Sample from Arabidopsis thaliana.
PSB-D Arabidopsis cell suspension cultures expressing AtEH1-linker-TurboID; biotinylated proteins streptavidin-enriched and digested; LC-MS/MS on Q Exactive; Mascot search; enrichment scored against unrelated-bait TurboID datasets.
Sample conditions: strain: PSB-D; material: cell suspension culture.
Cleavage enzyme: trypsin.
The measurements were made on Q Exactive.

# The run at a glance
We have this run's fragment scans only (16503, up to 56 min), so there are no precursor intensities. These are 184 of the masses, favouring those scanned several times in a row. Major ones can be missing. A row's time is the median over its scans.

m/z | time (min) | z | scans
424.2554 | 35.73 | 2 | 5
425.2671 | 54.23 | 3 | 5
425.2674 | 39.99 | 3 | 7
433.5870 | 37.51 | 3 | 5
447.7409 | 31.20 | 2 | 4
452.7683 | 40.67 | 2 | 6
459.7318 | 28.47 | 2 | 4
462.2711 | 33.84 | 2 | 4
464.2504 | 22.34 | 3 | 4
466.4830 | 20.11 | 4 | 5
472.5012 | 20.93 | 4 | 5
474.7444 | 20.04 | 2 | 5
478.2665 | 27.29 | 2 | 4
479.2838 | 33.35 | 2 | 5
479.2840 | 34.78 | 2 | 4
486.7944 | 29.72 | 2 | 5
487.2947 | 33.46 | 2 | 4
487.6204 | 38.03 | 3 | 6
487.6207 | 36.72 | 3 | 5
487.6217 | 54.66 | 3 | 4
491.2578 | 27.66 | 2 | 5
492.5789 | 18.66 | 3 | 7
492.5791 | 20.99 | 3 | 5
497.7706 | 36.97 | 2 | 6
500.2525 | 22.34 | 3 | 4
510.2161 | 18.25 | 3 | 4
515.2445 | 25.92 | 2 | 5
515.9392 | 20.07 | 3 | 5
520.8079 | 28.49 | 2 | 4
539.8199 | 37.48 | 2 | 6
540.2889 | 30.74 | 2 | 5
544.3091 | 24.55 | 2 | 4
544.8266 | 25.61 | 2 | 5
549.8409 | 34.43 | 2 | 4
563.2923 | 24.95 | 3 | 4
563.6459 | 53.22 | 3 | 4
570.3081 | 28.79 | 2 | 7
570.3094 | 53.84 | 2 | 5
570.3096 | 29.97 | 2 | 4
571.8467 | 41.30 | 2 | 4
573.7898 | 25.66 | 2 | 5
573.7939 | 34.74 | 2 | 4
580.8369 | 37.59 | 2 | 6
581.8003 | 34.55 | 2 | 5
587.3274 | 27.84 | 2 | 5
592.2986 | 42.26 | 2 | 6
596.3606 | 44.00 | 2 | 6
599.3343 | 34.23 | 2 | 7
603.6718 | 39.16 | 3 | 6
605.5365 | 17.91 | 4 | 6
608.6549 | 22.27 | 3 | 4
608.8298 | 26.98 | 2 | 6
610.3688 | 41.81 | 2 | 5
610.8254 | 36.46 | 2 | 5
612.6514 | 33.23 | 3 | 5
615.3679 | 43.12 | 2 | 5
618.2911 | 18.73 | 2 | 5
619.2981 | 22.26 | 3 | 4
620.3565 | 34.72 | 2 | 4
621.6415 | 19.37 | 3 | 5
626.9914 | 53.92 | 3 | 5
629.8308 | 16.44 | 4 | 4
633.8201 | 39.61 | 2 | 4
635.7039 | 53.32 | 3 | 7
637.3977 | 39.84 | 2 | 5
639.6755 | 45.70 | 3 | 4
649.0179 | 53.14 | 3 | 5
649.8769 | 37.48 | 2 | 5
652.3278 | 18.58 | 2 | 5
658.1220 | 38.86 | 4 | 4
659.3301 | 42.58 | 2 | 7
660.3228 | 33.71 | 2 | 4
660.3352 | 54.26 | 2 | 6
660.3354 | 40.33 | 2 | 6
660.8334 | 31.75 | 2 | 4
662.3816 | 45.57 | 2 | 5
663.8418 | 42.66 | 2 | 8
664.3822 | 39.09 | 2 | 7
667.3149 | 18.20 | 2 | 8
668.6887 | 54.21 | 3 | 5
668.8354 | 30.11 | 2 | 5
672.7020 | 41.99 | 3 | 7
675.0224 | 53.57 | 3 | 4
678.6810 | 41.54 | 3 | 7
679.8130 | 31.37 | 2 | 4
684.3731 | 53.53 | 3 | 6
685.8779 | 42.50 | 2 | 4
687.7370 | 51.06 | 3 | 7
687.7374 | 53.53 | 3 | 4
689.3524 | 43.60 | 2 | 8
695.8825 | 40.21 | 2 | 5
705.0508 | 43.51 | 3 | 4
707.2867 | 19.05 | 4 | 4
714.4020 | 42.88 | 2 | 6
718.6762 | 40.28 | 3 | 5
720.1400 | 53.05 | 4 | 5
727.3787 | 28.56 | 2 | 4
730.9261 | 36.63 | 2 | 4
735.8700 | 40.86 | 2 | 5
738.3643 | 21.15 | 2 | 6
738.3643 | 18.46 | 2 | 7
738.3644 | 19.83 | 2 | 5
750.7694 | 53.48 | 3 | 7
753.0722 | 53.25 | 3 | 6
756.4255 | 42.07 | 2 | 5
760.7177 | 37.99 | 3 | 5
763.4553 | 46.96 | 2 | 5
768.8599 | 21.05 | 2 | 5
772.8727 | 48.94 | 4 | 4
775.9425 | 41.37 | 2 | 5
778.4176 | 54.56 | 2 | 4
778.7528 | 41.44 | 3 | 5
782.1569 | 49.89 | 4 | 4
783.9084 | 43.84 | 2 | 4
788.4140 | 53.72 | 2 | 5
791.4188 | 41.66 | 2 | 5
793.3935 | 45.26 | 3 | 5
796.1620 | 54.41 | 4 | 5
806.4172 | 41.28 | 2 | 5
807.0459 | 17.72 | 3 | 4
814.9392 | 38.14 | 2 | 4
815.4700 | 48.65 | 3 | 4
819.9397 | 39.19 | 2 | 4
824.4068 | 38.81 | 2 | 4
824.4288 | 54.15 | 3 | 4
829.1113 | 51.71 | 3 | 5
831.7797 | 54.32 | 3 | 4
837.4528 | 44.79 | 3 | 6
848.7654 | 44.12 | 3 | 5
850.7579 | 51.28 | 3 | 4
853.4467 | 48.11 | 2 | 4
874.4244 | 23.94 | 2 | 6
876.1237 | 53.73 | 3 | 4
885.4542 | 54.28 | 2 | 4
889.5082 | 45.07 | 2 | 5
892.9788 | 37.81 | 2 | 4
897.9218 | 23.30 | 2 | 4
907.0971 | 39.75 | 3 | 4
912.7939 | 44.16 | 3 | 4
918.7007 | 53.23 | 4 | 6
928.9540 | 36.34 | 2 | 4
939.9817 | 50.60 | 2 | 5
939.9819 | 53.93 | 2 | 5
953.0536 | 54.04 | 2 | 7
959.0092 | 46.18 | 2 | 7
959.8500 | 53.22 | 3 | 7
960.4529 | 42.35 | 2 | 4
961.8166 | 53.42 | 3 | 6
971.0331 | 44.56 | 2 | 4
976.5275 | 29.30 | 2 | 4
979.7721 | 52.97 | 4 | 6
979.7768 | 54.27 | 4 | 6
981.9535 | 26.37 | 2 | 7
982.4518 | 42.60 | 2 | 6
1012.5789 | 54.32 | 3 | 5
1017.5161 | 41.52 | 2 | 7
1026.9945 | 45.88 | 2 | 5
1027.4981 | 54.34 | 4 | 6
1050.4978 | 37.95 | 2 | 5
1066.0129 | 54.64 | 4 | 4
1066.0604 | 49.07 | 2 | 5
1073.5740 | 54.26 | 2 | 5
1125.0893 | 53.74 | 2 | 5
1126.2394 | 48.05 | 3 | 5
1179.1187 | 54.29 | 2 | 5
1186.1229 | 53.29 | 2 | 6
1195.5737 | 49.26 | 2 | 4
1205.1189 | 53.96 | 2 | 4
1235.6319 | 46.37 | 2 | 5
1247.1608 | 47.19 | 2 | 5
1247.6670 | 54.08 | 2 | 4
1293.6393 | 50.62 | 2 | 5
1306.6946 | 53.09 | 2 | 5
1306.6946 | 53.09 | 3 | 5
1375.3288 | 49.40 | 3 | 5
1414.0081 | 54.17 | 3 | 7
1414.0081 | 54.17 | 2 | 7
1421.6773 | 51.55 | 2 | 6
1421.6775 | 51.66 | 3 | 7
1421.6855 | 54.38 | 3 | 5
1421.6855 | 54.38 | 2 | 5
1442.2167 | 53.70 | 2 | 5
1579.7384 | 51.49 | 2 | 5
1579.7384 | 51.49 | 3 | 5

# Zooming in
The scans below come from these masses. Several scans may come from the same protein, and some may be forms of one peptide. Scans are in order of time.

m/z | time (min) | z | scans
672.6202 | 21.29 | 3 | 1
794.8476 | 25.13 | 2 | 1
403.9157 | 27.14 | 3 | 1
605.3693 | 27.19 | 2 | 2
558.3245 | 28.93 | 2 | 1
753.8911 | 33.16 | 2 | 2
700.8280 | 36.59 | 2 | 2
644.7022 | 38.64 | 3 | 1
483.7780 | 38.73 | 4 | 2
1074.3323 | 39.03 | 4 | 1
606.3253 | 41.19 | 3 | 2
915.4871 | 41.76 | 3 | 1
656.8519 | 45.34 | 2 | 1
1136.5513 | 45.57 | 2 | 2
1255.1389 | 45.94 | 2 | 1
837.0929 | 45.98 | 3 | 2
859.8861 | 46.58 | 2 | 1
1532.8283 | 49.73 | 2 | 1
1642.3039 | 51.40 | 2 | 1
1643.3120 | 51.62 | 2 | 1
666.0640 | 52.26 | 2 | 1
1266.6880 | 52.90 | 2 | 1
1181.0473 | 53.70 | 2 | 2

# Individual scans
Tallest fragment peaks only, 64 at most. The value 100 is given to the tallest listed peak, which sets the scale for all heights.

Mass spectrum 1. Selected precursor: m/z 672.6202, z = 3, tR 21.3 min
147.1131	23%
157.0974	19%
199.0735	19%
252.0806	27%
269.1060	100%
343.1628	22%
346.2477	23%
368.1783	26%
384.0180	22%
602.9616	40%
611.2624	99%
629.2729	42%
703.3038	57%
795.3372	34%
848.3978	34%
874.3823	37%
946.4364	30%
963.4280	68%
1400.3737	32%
Marked peaks: 147.1131 y1, 269.1060 b2, 343.1628 int. VNE, 346.2477 y3, 368.1783 b3, 611.2624 b5, 703.3038 y12++, 795.3372 b7, 848.3978 y7, 874.3823 y15++, 963.4280 y8
Proposed peptide: MHVNEPSEEDEDEEAKK 0.99
Protein: SKP1-like protein 18 (ASK18, Q9SY65)

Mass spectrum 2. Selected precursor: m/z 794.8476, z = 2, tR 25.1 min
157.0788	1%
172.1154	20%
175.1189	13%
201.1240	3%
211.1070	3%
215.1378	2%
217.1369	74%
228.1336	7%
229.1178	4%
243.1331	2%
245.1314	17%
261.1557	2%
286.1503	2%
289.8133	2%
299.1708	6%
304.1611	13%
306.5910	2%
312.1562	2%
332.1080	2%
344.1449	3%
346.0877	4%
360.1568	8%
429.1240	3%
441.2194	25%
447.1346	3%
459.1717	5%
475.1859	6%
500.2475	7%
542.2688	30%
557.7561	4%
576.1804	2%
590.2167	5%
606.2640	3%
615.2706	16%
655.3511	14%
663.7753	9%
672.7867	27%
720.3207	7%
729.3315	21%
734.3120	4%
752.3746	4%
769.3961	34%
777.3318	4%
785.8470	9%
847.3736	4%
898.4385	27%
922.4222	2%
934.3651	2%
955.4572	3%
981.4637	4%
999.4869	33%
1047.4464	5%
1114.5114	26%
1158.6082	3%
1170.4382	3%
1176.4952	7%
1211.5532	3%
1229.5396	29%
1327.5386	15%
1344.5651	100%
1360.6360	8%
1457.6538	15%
Marked peaks: 175.1189 y1, 201.1240 int. LD-CO, 215.1378 int. LT, 217.1369 a2, 228.1336 int. NL, 229.1178 int. LD, 245.1314 b2, 286.1503 y2-H2O, 304.1611 y2, 332.1080 int. DDT, 344.1449 int. LDD, 346.0877 int. DDD, 360.1568 b3, 441.2194 y3, 447.1346 int. DDDT, 459.1717 int. LDDD, 475.1859 b4, 500.2475 y8++, 542.2688 y4, 557.7561 y9++, 590.2167 b5, 606.2640 y10-H2O++, 615.2706 y10++, 655.3511 y5, 663.7753 y11-H2O++, 672.7867 y11++, 720.3207 y12-H2O++, 729.3315 y12++, 752.3746 y6-NH3, 769.3961 y6, 785.8470 p-H2O++, 898.4385 y7, 999.4869 y8, 1114.5114 y9, 1229.5396 y10, 1327.5386 y11-NH3, 1344.5651 y11, 1457.6538 y12
Proposed peptide: MLDDDTENLTHER 0.99
Protein: Multiprotein-bridging factor 1a (MBF1A, Q9SJI8)

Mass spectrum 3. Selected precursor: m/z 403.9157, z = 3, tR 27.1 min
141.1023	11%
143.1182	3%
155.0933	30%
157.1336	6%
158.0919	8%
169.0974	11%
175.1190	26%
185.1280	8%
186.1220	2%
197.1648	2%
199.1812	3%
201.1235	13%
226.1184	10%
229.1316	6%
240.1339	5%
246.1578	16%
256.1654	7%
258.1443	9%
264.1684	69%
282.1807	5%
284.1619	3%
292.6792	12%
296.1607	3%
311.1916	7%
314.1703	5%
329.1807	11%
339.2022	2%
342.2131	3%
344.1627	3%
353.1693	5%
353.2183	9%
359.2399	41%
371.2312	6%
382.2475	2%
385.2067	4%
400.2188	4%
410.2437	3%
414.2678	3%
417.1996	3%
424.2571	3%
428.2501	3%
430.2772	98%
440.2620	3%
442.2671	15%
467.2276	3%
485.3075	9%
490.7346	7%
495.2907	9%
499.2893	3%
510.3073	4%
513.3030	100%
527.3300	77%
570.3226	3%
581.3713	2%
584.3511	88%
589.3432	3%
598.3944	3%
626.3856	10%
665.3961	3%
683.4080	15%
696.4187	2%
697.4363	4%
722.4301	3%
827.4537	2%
Marked peaks: 141.1023 int. PA-CO, 157.1336 int. LA-CO, 158.0919 y1-NH3, 169.0974 int. PA, 175.1190 y1, 185.1280 int. LA, 226.1184 int. GPA, 229.1316 y2-NH3, 240.1339 b2-H2O, 246.1578 y2, 256.1654 int. LAA, 258.1443 b2, 264.1684 y5++, 282.1807 int. PAL, 292.6792 y6++, 296.1607 int. ELA-H2O, 314.1703 int. ELA, 339.2022 int. AIGP, 353.2183 b3-H2O, 359.2399 y3, 371.2312 b3, 385.2067 int. ELAA, 414.2678 a4, 424.2571 b4-H2O, 430.2772 y4, 442.2671 b4, 485.3075 a5, 495.2907 b5-H2O, 510.3073 y5-NH3, 513.3030 b5, 527.3300 y5, 584.3511 y6, 598.3944 a6, 626.3856 b6, 665.3961 b7-H2O, 683.4080 b7, 697.4363 y7
Proposed peptide: KELAAIGPALAR 0.99
Protein: Enhancer of mRNA-decapping protein 4 (VCS, Q9LTT8)

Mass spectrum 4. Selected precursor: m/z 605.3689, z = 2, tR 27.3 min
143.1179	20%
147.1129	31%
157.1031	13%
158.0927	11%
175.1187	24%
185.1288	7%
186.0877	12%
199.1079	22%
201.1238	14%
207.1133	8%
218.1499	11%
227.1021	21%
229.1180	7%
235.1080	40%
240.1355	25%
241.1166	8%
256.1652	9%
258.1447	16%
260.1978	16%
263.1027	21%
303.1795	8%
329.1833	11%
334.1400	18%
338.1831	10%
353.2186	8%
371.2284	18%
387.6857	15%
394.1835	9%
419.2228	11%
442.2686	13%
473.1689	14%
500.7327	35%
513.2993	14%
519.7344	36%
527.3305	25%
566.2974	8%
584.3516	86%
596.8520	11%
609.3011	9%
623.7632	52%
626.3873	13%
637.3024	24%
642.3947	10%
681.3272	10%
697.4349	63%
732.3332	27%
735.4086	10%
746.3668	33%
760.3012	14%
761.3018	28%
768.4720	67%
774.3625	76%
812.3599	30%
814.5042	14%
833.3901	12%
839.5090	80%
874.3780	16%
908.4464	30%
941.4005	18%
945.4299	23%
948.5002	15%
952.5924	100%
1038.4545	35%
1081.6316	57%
The same neutral mass as scan 3, in a different charge state and at about the same time. The peaks in common include that scan's b3, b4, b5, b6, y1, y5, y6 and y7.
Marked peaks: 158.0927 y1-NH3, 175.1187 y1, 185.1288 int. LA, 240.1355 b2-H2O, 241.1166 b2-NH3, 256.1652 int. LAA, 258.1447 b2, 353.2186 b3-H2O, 371.2284 b3, 442.2686 b4, 513.2993 b5, 527.3305 y5, 584.3516 y6, 596.8520 p-NH3++, 626.3873 b6, 697.4349 y7, 768.4720 y8, 839.5090 y9, 952.5924 y10, 1081.6316 y11
Proposed peptide: KELAAIGPALAR 0.99
Protein: Enhancer of mRNA-decapping protein 4 (VCS, Q9LTT8)

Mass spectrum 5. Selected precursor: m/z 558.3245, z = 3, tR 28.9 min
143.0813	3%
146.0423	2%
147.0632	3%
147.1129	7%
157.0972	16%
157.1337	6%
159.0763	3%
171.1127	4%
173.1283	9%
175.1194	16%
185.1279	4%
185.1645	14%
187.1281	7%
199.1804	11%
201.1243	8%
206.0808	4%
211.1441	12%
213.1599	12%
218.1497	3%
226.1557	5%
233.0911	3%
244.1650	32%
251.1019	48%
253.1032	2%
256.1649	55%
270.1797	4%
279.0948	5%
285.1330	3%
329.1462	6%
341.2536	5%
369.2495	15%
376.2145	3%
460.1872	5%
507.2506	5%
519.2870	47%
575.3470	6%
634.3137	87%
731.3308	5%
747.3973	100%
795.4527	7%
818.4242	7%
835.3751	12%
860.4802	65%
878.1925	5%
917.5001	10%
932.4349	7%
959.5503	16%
Marked peaks: -
Proposed peptide: unknown

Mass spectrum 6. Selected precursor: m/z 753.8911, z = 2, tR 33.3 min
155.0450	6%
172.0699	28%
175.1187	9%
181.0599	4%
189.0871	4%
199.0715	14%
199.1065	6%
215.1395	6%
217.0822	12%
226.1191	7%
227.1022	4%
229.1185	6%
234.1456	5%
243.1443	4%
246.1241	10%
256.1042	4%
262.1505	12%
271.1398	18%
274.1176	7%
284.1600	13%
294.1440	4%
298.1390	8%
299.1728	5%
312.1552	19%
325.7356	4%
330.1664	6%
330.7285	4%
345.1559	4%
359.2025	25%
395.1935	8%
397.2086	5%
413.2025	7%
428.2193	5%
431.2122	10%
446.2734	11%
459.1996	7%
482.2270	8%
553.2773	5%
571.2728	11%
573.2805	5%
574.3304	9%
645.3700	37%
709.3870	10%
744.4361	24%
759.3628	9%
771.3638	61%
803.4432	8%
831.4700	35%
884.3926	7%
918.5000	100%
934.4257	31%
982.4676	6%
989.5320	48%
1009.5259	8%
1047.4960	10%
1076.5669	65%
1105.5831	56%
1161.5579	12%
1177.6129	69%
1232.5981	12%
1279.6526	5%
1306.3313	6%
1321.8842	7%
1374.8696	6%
Marked peaks: 175.1187 y1, 189.0871 a2, 199.0715 b2-H2O, 215.1395 int. IT, 217.0822 b2, 262.1505 y2, 271.1398 int. AQA, 299.1728 int. VAQ, 312.1552 b3-H2O, 330.1664 b3, 413.2025 b4-H2O, 431.2122 b4, 446.2734 y4, 571.2728 b6-H2O, 574.3304 y5, 645.3700 y6, 744.4361 y7, 831.4700 y8, 918.5000 y9, 989.5320 y10, 1076.5669 y11, 1177.6129 y12
Proposed peptide: ESITSASSVAQALSR 0.99
Protein: Enhancer of mRNA-decapping protein 4 (VCS, Q9LTT8)
Likely also present: SWANLYPEADPSR (2+, m/z 753.35): 274.1176 b2, 345.1559 b3, 359.2025 y3, 459.1996 b4, 771.3638 y7, 934.4257 y8, 1161.5579 y10, 1232.5981 y11

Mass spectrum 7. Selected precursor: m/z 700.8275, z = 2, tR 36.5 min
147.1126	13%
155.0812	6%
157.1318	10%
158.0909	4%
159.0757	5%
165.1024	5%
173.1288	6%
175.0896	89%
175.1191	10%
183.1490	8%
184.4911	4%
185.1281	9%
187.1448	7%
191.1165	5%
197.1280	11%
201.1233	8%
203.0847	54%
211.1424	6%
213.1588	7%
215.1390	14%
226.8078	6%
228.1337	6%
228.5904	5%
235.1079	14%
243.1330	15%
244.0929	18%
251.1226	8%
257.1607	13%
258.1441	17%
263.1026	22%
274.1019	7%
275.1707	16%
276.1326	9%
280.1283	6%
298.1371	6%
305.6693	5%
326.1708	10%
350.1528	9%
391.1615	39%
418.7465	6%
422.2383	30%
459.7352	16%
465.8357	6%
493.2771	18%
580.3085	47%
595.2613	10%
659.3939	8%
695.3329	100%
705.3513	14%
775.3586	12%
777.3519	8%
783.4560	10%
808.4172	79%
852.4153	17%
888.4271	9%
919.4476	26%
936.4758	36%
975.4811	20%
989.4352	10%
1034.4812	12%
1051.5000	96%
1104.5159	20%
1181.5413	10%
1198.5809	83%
Marked peaks: 147.1126 y1, 159.0757 int. SA, 175.0896 a2, 203.0847 b2, 235.1079 int. FD-CO, 244.0929 int. DQ, 257.1607 y2-H2O, 258.1441 y2-NH3, 263.1026 int. FD, 274.1019 int. DSA, 275.1707 y2, 276.1326 int. FQ, 350.1528 b3, 391.1615 int. FDQ, 422.2383 y3, 459.7352 y8-H2O++, 493.2771 y4, 580.3085 y5, 695.3329 y6, 808.4172 y7, 919.4476 y8-NH3, 936.4758 y8, 1034.4812 y9-NH3, 1051.5000 y9, 1181.5413 y10-NH3, 1198.5809 y10
Proposed peptide: AMFDQIDSAFQK 0.99
Protein: Enhancer of mRNA-decapping protein 4 (VCS, Q9LTT8)

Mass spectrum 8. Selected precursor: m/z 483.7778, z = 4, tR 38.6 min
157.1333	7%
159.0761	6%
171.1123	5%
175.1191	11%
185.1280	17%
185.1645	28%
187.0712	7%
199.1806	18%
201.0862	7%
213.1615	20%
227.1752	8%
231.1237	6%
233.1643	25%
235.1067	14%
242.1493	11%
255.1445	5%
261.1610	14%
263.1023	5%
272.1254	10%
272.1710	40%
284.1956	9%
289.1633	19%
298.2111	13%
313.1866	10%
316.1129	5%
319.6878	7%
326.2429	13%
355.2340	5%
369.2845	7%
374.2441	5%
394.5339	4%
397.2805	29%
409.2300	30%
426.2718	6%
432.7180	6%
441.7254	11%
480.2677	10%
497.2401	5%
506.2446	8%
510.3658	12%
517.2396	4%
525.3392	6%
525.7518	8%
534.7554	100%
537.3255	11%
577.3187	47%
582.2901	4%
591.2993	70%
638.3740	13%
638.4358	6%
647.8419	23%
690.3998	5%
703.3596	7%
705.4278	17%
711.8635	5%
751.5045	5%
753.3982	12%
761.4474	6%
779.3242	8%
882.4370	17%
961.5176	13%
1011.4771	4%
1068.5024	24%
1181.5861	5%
Marked peaks: 157.1333 int. LA-CO, 159.0761 int. GE-CO, 171.1123 int. LG, 175.1191 y1, 185.1280 int. LA, 185.1645 a2, 187.0712 int. GE, 199.1806 int. IL-CO, 213.1615 b2, 227.1752 int. IL, 242.1493 int. LQ, 255.1445 y2-NH3, 272.1710 y2, 284.1956 int. VLA, 298.2111 int. LAL, 313.1866 int. ALQ, 316.1129 int. GEE, 319.6878 y5++, 326.2429 b3, 355.2340 int. LQI, 369.2845 a4, 394.5339 y10+++, 397.2805 b4, 409.2300 y3, 426.2718 int. LALQ, 432.7180 y7-H2O++, 441.7254 y7++, 497.2401 y8-H2O++, 506.2446 y8++, 510.3658 b5, 525.7518 y9-H2O++, 534.7554 y9++, 537.3255 y4, 582.2901 y10-H2O++, 591.2993 y10++, 638.3740 y5, 647.8419 y11++, 703.3596 y12-NH3++, 711.8635 y12++, 751.5045 b7, 753.3982 y6, 882.4370 y7, 1011.4771 y8, 1068.5024 y9, 1181.5861 y10
Proposed peptide: IVLALQILGEEDTKHPR 0.99
Protein: Enhancer of mRNA-decapping protein 4 (VCS, Q9LTT8)
Likely also present: FLLIAEALPPHAR (3+, m/z 483.28): 261.1610 b2, 374.2441 b3, 480.2677 y4, 577.3187 y5, 690.3998 y6, 961.5176 y9

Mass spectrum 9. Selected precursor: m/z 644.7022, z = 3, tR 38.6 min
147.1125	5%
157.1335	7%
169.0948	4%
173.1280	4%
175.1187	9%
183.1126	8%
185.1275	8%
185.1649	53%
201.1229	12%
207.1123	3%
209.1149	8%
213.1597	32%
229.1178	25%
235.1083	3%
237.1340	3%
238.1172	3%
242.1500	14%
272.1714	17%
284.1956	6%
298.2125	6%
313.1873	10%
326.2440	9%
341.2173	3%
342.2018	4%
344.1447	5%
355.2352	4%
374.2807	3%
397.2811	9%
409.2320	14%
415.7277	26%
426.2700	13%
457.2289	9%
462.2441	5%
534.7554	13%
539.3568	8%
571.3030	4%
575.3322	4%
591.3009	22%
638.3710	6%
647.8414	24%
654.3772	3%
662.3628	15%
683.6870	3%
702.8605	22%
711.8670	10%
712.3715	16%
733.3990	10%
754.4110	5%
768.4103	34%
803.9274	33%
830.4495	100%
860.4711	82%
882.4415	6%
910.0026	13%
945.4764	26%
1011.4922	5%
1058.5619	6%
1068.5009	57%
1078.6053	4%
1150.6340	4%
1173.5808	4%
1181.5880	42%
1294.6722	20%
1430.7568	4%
Same neutral mass as scan 8, at another charge and at about the same time. Shared peaks include that scan's y7, y8, y9, y9++, y10, y10++, y11++ and y12++.
Marked peaks: 157.1335 int. LA-CO, 175.1187 y1, 185.1275 int. LA, 185.1649 a2, 213.1597 b2, 242.1500 int. LQ, 272.1714 y2, 284.1956 int. VLA, 298.2125 int. LAL, 313.1873 int. ALQ, 326.2440 b3, 355.2352 int. LQI, 397.2811 b4, 409.2320 y3, 426.2700 int. LALQ, 534.7554 y9++, 591.3009 y10++, 638.3710 y5, 647.8414 y11++, 702.8605 y12-H2O++, 711.8670 y12++, 712.3715 y12++ iso1, 768.4103 y13++, 803.9274 y14++, 860.4711 y15++, 882.4415 y7, 910.0026 y16++, 1011.4922 y8, 1068.5009 y9, 1181.5880 y10, 1294.6722 y11
Proposed peptide: IVLALQILGEEDTKHPR 0.99
Protein: Enhancer of mRNA-decapping protein 4 (VCS, Q9LTT8)
Likely also present: LDIDPASITWR (2+, m/z 643.84): 229.1178 b2, 342.2018 b3, 457.2289 b4, 462.2441 y3, 575.3322 y4, 662.3628 y5, 733.3990 y6, 830.4495 y7, 945.4764 y8, 1058.5619 y9, 1173.5808 y10

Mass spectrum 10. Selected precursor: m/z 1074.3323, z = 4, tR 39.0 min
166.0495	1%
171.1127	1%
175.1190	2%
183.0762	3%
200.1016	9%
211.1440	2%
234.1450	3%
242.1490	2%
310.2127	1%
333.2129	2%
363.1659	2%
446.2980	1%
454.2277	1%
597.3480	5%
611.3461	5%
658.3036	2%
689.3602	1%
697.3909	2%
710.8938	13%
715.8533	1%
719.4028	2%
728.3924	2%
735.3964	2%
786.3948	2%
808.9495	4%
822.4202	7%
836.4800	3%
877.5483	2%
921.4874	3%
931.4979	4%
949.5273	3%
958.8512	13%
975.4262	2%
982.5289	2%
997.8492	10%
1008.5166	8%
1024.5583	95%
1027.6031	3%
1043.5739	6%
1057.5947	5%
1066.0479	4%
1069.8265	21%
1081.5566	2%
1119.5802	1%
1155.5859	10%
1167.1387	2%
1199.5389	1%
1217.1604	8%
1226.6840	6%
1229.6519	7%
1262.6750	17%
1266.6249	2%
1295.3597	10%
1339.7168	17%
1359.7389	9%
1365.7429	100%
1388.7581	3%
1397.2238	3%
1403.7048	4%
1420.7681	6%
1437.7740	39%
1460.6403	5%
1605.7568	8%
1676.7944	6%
Marked peaks: 175.1190 y1, 183.0762 b2-NH3, 200.1016 b2, 211.1440 int. PL, 310.2127 int. PLV, 710.8938 b13++, 808.9495 b15++, 836.4800 y15++, 877.5483 b8, 931.4979 b18++, 949.5273 y17++, 958.8512 y27+++, 997.8492 b28+++, 1024.5583 y38++++, 1043.5739 y19++, 1069.8265 p-H2O++++, 1217.1604 y22++, 1226.6840 b11, 1229.6519 y34+++, 1262.6750 y35+++, 1339.7168 y25++, 1365.7429 y38+++, 1420.7681 b13, 1437.7740 y27++
Proposed peptide: AQPLVVLRPHDGHPVSSATFVTSPERPDHIILITGGPLNR 0.90
Protein: Enhancer of mRNA-decapping protein 4 (VCS, Q9LTT8)

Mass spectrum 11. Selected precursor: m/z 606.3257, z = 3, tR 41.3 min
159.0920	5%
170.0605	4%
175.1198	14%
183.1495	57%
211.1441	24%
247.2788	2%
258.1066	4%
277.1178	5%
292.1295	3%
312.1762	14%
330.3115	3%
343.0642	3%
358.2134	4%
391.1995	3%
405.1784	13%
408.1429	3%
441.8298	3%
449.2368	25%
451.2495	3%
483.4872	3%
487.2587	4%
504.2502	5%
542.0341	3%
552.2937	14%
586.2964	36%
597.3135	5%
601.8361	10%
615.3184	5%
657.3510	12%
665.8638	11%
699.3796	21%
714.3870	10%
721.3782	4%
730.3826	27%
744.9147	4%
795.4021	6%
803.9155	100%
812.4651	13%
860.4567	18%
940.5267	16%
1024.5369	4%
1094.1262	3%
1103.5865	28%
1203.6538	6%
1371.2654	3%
Marked peaks: 175.1198 y1, 183.1495 a2, 211.1441 b2, 258.1066 int. EQ, 277.1178 int. FE, 292.1295 int. YQ, 312.1762 y2, 358.2134 b3, 391.1995 int. QVY, 405.1784 int. FEQ, 449.2368 y3, 487.2587 b4, 552.2937 y8++, 586.2964 y4, 597.3135 b5-H2O, 601.8361 y9++, 615.3184 b5, 657.3510 y10-NH3++, 665.8638 y10++, 699.3796 y5, 714.3870 b6, 721.3782 y11-H2O++, 730.3826 y11++, 795.4021 y12-NH3++, 803.9155 y12++, 812.4651 y6, 860.4567 y13++, 940.5267 y7, 1103.5865 y8
Proposed peptide: PIFEQVYQILHHHR 0.99
Protein: Enhancer of mRNA-decapping protein 4 (VCS, Q9LTT8) (or a close relative)

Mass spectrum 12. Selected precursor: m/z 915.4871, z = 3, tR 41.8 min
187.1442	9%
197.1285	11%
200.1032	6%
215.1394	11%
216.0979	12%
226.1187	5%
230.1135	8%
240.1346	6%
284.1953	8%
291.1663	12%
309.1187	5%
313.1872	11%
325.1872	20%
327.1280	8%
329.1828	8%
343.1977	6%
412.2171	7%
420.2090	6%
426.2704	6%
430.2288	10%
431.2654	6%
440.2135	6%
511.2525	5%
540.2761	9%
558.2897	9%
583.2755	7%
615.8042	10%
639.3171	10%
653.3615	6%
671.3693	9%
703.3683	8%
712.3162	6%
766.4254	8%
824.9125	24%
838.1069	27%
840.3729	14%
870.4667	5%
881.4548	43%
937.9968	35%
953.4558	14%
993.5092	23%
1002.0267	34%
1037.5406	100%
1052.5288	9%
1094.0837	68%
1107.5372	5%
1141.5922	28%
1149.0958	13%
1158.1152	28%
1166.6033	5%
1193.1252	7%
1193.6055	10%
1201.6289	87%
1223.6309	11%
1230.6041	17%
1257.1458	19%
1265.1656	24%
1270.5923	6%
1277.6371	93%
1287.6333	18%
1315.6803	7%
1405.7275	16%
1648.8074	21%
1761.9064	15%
Marked peaks: 187.1442 a2, 197.1285 b2-H2O, 200.1032 int. AQ, 215.1394 b2, 216.0979 int. QS, 226.1187 int. PQ, 230.1135 int. TQ, 291.1663 y3, 313.1872 int. QLA, 325.1872 b3-H2O, 329.1828 int. SQL, 343.1977 b3, 412.2171 b4-H2O, 420.2090 y4, 426.2704 int. LAQI, 430.2288 b4, 540.2761 b5-H2O, 558.2897 b5, 583.2755 y5, 639.3171 y11++, 653.3615 b6-H2O, 671.3693 b6, 703.3683 y12++, 712.3162 y6, 824.9125 y14++, 840.3729 y7, 870.4667 b8, 881.4548 y15++, 937.9968 y16++, 953.4558 y8, 993.5092 y17-NH3++, 1002.0267 y17++, 1037.5406 y18++, 1052.5288 y9, 1094.0837 y19++, 1149.0958 y20-H2O++, 1158.1152 y20++, 1193.1252 y21-NH3++, 1201.6289 y21++, 1257.1458 y22-NH3++, 1277.6371 y11, 1405.7275 y12, 1648.8074 y14, 1761.9064 y15
Proposed peptide: LTQSQLAQIINEKPQVIQEYESGK 0.99
Protein: Multiprotein-bridging factor 1a (MBF1A, Q9SJI8)

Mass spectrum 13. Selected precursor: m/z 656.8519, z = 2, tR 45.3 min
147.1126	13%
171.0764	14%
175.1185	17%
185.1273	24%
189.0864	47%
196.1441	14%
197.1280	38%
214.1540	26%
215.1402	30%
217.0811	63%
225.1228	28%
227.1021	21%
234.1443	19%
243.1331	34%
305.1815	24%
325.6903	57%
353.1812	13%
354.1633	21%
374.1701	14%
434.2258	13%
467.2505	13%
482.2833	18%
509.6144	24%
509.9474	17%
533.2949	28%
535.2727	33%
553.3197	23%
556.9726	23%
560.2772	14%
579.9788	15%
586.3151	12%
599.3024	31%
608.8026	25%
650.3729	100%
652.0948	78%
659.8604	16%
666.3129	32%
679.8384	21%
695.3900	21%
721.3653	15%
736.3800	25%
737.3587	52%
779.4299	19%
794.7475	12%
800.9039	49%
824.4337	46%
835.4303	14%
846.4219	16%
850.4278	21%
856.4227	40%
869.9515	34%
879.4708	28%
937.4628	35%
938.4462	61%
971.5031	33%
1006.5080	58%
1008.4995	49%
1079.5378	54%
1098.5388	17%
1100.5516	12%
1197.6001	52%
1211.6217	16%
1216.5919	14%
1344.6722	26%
Marked peaks: -
Proposed peptide: unknown
Part of the spectrum fits: QLELKPSVQELAAHAASLAMTEASK (4+, m/z 656.60): 147.1126 y1, 234.1443 y2, 305.1815 y3, 434.2258 y4, 535.2727 y5, 666.3129 y6, 850.4278 y8, 937.4628 y9, 1008.4995 y10, 1079.5378 y11, 1216.5919 y12

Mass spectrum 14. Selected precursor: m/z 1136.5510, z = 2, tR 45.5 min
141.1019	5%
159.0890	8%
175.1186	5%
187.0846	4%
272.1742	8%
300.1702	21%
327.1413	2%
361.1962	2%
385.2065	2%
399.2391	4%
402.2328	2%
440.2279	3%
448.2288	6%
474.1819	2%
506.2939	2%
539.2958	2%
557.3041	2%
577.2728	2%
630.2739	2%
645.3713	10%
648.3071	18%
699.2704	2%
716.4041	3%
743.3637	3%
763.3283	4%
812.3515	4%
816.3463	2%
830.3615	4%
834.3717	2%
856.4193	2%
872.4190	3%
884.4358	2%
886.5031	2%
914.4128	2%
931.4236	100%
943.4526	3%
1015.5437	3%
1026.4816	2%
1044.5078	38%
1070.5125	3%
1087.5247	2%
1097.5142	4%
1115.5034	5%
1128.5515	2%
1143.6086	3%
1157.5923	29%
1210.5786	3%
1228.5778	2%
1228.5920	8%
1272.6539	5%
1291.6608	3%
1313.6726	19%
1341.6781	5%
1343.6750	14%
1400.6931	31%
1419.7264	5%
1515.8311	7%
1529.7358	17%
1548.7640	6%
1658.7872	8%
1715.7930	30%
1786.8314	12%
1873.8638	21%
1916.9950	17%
Marked peaks: 159.0890 imm W, 175.1186 y1, 272.1742 a2, 300.1702 b2, 361.1962 y2, 399.2391 b3, 448.2288 y3, 539.2958 b5-H2O, 557.3041 b5, 577.2728 y4, 648.3071 y5, 743.3637 b7, 763.3283 y6, 834.3717 y7, 872.4190 b8, 931.4236 y8, 1044.5078 y9, 1097.5142 b10-H2O, 1115.5034 b10, 1157.5923 y10, 1210.5786 b11-H2O, 1228.5920 b11, 1341.6781 b12, 1343.6750 y11, 1400.6931 y12, 1529.7358 y13, 1658.7872 y14, 1715.7930 y15, 1786.8314 y16, 1873.8638 y17
Proposed peptide: IWVSAGEEGWLLPADAESWR 0.99
Protein: Enhancer of mRNA-decapping protein 4 (VCS, Q9LTT8)

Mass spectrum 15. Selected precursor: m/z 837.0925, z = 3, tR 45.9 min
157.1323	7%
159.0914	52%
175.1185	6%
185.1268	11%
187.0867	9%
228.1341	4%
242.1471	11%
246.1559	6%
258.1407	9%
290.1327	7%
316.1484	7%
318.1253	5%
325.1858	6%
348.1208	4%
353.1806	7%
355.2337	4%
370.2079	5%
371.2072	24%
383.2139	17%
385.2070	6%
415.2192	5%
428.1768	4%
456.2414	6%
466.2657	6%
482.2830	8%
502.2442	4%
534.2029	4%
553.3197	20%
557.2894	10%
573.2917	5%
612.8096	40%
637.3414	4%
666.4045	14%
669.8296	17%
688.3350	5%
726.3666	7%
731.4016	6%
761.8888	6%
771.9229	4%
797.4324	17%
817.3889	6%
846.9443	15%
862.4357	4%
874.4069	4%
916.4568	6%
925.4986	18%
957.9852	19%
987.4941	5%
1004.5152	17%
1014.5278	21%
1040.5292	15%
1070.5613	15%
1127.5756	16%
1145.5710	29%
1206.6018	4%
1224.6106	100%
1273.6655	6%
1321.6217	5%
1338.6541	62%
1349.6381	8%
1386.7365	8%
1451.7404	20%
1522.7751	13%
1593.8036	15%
Marked peaks: 157.1323 a2, 159.0914 imm W, 175.1185 y1, 185.1268 b2, 228.1341 int. IN, 242.1471 int. VAA, 246.1559 y2, 290.1327 int. WM-CO, 316.1484 int. TDV, 318.1253 int. WM, 325.1858 int. INP, 348.1208 int. MTD, 355.2337 int. VAAI, 370.2079 int. AAIN, 371.2072 b3, 383.2139 y3, 385.2070 int. DVVA, 415.2192 int. TDVV, 428.1768 int. PSDQ, 482.2830 y4, 502.2442 b4, 534.2029 int. WMTD, 553.3197 y5, 612.8096 y11++, 666.4045 y6, 669.8296 y12++, 726.3666 y13++, 761.8888 y14++, 817.3889 b7, 846.9443 y16++, 916.4568 b8, 925.4986 y8, 987.4941 b9, 1004.5152 y19++, 1040.5292 y9, 1206.6018 y11-H2O, 1224.6106 y11, 1321.6217 y12-NH3, 1338.6541 y12, 1451.7404 y13, 1522.7751 y14, 1593.8036 y15
Proposed peptide: LAWMTDVVAAINPSDQMIAVHAR 0.99
Protein: Enhancer of mRNA-decapping protein 4 (VCS, Q9LTT8)

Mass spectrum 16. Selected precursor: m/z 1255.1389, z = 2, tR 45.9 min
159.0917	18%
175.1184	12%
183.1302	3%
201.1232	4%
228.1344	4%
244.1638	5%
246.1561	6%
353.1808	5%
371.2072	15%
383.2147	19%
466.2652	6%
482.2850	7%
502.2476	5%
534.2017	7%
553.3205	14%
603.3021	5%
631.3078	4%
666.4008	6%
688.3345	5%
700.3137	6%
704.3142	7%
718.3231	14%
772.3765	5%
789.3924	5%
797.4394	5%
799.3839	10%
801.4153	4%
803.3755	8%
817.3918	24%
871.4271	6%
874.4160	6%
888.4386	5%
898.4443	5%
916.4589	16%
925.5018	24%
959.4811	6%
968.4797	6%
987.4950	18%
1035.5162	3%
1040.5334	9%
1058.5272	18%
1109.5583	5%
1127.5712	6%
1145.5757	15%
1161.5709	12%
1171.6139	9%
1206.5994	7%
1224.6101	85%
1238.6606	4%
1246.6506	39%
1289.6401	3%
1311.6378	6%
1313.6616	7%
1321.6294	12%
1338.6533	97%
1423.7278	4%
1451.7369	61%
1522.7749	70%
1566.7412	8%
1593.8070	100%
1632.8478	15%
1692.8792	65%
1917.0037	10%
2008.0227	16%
Same neutral mass as scan 15, at another charge and at about the same time. Shared peaks include that scan's y6, y8, y9, y11, y12, y13, y14 and y15.
Marked peaks: 159.0917 imm W, 175.1184 y1, 228.1344 int. IN, 246.1561 y2, 371.2072 b3, 383.2147 y3, 482.2850 y4, 502.2476 b4, 534.2017 int. WMTD, 553.3205 y5, 603.3021 b5, 666.4008 y6, 700.3137 b6-H2O, 718.3231 b6, 789.3924 a7, 797.4394 y7, 799.3839 b7-H2O, 817.3918 b7, 898.4443 b8-H2O, 916.4589 b8, 925.5018 y8, 987.4950 b9, 1040.5334 y9, 1058.5272 b10, 1109.5583 y10-H2O, 1127.5712 y10, 1171.6139 b11, 1206.5994 y11-H2O, 1224.6101 y11, 1321.6294 y12-NH3, 1338.6533 y12, 1451.7369 y13, 1522.7749 y14, 1566.7412 b15-H2O, 1593.8070 y15, 1692.8792 y16, 2008.0227 y19
Proposed peptide: LAWMTDVVAAINPSDQMIAVHAR 0.99
Protein: Enhancer of mRNA-decapping protein 4 (VCS, Q9LTT8)

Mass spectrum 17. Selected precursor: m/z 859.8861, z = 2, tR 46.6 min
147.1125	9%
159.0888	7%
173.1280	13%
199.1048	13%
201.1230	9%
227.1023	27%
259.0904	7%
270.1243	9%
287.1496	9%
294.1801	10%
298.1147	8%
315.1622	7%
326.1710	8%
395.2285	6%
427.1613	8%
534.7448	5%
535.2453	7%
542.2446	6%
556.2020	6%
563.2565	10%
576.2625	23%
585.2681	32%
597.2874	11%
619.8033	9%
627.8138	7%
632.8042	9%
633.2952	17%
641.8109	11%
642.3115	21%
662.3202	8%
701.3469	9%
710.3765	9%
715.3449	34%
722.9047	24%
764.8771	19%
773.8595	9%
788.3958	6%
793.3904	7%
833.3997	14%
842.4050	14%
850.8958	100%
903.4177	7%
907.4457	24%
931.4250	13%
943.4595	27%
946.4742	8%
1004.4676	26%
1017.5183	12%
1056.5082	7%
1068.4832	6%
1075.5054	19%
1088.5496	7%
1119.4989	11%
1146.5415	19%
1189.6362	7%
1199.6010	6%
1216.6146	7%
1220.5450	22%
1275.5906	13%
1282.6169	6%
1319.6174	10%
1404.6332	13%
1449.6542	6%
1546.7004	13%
Marked peaks: 147.1125 y1, 159.0888 imm W, 287.1496 a2, 294.1801 y2, 298.1147 b2-NH3, 427.1613 b3-NH3, 556.2020 b4-NH3, 788.3958 y6, 903.4177 y7, 1004.4676 y8, 1075.5054 y9, 1146.5415 y10, 1275.5906 y11, 1404.6332 y12
Proposed peptide: QWEEAATDFFEAFK 0.99
Protein: COP9 signalosome complex subunit 2 (CSN2, Q8W207)
Likely also present: SINPDEAVAYGAAVQAAILSGEGNEK (3+, m/z 858.76): 201.1230 b2, 315.1622 b3, 576.2625 y5, 833.3997 y8, 946.4742 y9, 1017.5183 y10, 1088.5496 y11, 1216.6146 y12

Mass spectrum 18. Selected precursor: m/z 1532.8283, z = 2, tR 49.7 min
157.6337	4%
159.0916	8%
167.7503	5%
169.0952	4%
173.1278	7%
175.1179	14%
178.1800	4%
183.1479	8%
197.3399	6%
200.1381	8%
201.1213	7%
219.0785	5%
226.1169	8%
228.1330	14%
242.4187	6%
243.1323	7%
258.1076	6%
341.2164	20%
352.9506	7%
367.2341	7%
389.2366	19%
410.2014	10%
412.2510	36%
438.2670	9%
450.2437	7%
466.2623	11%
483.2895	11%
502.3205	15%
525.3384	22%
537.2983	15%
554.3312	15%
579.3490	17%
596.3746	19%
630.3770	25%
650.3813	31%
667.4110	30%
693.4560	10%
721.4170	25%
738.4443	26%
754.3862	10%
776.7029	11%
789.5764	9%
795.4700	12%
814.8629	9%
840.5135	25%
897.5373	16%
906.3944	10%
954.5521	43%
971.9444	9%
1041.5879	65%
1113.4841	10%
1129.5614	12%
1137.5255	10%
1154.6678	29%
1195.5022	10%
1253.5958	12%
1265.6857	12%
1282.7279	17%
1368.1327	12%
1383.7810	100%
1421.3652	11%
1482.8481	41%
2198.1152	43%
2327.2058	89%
Marked peaks: 173.1278 int. SL-CO, 200.1381 a2, 201.1213 int. SL, 228.1330 b2, 243.1323 int. LE, 341.2164 b3, 389.2366 y3, 412.2510 b4, 502.3205 y4, 525.3384 b5, 579.3490 b6-NH3, 596.3746 b6, 630.3770 y6, 650.3813 b7-NH3, 667.4110 b7, 721.4170 b8-NH3, 738.4443 b8, 795.4700 b9, 840.5135 y8, 897.5373 y9, 954.5521 y10, 1041.5879 y11, 1154.6678 y12, 1265.6857 y13-NH3, 1282.7279 y13, 1383.7810 y14, 1482.8481 y15, 2327.2058 y25
Proposed peptide: NLLALAAAGANSGGSNSLVTQLSGGPLGALLEK 0.99
Protein: Enhancer of mRNA-decapping protein 4 (VCS, Q9LTT8)

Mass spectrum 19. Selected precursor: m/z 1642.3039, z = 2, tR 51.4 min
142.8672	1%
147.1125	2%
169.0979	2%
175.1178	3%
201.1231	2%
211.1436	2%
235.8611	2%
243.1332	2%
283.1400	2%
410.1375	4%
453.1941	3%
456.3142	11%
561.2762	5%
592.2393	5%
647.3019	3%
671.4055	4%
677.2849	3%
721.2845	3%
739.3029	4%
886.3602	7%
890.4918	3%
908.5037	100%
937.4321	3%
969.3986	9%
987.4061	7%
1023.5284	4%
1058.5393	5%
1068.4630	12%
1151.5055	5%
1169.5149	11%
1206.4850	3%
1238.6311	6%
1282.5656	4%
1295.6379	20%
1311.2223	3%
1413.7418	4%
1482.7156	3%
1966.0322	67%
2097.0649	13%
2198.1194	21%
Marked peaks: 147.1125 y1, 201.1231 int. LS, 211.1436 int. PI, 410.1375 b3, 453.1941 int. PPEE, 456.3142 y4, 592.2393 b5-H2O, 671.4055 int. PILSFI, 721.2845 b6-H2O, 739.3029 b6, 886.3602 b7, 890.4918 y8-H2O, 908.5037 y8, 969.3986 b8-H2O, 987.4061 b8, 1023.5284 y9, 1068.4630 b9-H2O, 1169.5149 b10-H2O, 1238.6311 y11, 1295.6379 y12, 1966.0322 y18, 2097.0649 y19, 2198.1194 y20
Proposed peptide: MDYLSEFTVTMPILSFIGTNDPPEEPIVK 0.90
Protein: Enhancer of mRNA-decapping protein 4 (VCS, Q9LTT8)

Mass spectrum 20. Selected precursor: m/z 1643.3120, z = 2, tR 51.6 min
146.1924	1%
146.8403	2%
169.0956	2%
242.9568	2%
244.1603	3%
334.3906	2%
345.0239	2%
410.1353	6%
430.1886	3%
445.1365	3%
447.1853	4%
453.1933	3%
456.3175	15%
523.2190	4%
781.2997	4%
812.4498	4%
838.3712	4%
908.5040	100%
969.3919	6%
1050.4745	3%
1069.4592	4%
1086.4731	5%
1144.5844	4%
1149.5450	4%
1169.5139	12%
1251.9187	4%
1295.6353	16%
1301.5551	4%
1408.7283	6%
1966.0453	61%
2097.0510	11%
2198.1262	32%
Marked peaks: 410.1353 b3, 453.1933 int. PPEE, 456.3175 y4, 523.2190 b4, 908.5040 y8, 969.3919 b8-H2O, 1086.4731 b9, 1169.5139 b10-H2O, 1295.6353 y12, 1408.7283 y13, 1966.0453 y18, 2198.1262 y20
Proposed peptide: MDYLSEFTVTMPILSFIGTNDPPEEPIVK at M+2 0.90
Protein: Enhancer of mRNA-decapping protein 4 (VCS, Q9LTT8)

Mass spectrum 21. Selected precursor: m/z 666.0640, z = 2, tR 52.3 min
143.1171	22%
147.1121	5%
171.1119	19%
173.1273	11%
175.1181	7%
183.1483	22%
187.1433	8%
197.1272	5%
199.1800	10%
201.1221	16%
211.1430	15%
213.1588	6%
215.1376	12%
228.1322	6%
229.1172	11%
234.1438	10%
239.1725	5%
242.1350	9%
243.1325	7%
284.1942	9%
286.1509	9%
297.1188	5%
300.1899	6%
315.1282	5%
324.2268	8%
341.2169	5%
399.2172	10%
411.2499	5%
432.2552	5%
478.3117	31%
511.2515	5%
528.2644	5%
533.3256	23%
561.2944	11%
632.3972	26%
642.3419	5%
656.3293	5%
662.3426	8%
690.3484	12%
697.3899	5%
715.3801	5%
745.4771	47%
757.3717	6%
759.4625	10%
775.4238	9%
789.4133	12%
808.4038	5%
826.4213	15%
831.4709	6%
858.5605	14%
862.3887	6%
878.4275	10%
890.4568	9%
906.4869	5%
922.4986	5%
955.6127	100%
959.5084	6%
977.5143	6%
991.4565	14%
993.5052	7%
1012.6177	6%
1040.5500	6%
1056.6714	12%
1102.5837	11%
Marked peaks: -
Proposed peptide: unidentified

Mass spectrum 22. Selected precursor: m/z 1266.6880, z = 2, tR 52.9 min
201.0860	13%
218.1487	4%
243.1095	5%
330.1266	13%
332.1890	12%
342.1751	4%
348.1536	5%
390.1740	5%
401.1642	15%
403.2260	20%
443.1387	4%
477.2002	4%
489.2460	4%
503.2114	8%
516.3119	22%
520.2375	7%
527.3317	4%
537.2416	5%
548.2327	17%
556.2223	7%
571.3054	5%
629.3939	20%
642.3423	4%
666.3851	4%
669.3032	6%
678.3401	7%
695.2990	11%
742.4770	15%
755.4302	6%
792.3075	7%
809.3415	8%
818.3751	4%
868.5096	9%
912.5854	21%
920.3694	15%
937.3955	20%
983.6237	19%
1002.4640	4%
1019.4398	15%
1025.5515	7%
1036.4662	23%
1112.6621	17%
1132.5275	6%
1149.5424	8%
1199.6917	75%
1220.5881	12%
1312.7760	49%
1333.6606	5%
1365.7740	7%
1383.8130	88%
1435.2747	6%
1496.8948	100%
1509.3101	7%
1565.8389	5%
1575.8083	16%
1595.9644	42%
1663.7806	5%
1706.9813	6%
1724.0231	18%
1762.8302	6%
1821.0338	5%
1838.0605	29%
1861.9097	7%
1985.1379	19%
Marked peaks: 201.0860 b2, 218.1487 y2, 243.1095 int. NQ, 330.1266 b3, 332.1890 y3, 342.1751 int. NQV, 348.1536 int. EAF, 390.1740 int. FNQ, 401.1642 b4, 403.2260 y4, 489.2460 int. FNQV, 516.3119 y5, 520.2375 a5, 537.2416 int. FFNQ, 548.2327 b5, 629.3939 y6, 695.2990 b6, 742.4770 y7, 792.3075 b7-NH3, 809.3415 b7, 912.5854 y9, 920.3694 b8-NH3, 937.3955 b8, 983.6237 y10, 1019.4398 b9-NH3, 1036.4662 b9, 1112.6621 y11, 1132.5275 b10-NH3, 1149.5424 b10, 1199.6917 y12, 1220.5881 b11, 1312.7760 y13, 1333.6606 b12, 1383.8130 y14, 1496.8948 y15, 1595.9644 y16, 1706.9813 y17-NH3, 1724.0231 y17, 1821.0338 y18-NH3, 1838.0605 y18, 1985.1379 y19
Proposed peptide: AEEAFFNQVIALSEAGLLLLANAK 0.99
Protein: Enhancer of mRNA-decapping protein 4 (VCS, Q9LTT8)

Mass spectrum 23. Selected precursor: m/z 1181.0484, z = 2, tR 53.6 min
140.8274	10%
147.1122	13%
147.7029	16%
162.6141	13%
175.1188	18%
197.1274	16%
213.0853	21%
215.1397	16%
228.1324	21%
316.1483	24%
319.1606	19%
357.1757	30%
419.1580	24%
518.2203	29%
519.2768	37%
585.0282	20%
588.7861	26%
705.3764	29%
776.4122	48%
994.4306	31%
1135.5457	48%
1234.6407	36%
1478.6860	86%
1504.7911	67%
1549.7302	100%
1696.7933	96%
Marked peaks: 147.1122 y1, 316.1483 b3, 319.1606 y3, 419.1580 int. TDMA, 518.2203 b5, 519.2768 y5, 705.3764 y7, 776.4122 y8, 994.4306 b9-H2O, 1135.5457 y11, 1234.6407 y12, 1478.6860 y14, 1549.7302 y15, 1696.7933 y16
Proposed peptide: VTDMAFFAEDVDMLASVSLDGK 0.99
Protein: Enhancer of mRNA-decapping protein 4 (VCS, Q9LTT8)

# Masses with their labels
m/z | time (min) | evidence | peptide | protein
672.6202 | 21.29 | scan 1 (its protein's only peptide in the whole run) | MHVNEPSEEDEDEEAKK | ASK18 (rests on one peptide)
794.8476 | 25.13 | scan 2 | MLDDDTENLTHER | MBF1A
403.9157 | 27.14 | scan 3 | KELAAIGPALAR | VCS
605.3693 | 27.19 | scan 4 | KELAAIGPALAR | VCS
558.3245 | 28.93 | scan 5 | unknown | -
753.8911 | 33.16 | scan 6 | ESITSASSVAQALSR | VCS
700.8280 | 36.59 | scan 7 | AMFDQIDSAFQK | VCS
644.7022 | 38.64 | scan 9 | IVLALQILGEEDTKHPR | VCS
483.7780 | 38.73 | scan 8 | IVLALQILGEEDTKHPR | VCS
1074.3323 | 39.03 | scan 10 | AQPLVVLRPHDGHPVSSATFVTSPERPDHIILITGGPLNR | VCS
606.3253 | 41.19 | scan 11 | PIFEQVYQILHHHR | VCS (or a close relative)
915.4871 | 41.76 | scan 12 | LTQSQLAQIINEKPQVIQEYESGK | MBF1A
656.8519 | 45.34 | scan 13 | unknown | -
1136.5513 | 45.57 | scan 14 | IWVSAGEEGWLLPADAESWR | VCS
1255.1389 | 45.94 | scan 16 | LAWMTDVVAAINPSDQMIAVHAR | VCS
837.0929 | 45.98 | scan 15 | LAWMTDVVAAINPSDQMIAVHAR | VCS
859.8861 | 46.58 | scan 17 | QWEEAATDFFEAFK | CSN2
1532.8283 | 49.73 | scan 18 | NLLALAAAGANSGGSNSLVTQLSGGPLGALLEK | VCS
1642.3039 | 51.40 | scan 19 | MDYLSEFTVTMPILSFIGTNDPPEEPIVK | VCS
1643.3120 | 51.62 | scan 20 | MDYLSEFTVTMPILSFIGTNDPPEEPIVK at M+2 | VCS
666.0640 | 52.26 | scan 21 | unknown | -
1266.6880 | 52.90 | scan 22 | AEEAFFNQVIALSEAGLLLLANAK | VCS
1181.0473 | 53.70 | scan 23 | VTDMAFFAEDVDMLASVSLDGK | VCS

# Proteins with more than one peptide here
- Scans 2 and 12: 2 peptides of Multiprotein-bridging factor 1a (MBF1A, Q9SJI8). These scans cover residues 66-78 and 96-119 of its 142 residues.
- Scans 3, 4, 6, 7, 8, 9, 10, 11, 14, 15, 16, 18, 19, 20, 22 and 23: 12 peptides of Enhancer of mRNA-decapping protein 4 (VCS, Q9LTT8). These scans cover residues 240-261, 283-299, 389-428, 432-451, 466-489, 509-537, 1021-1032, 1112-1123, 1149-1163, 1171-1203 and 1283-1319 of its 1344 residues. 1 of the peptides could also come from a close relative.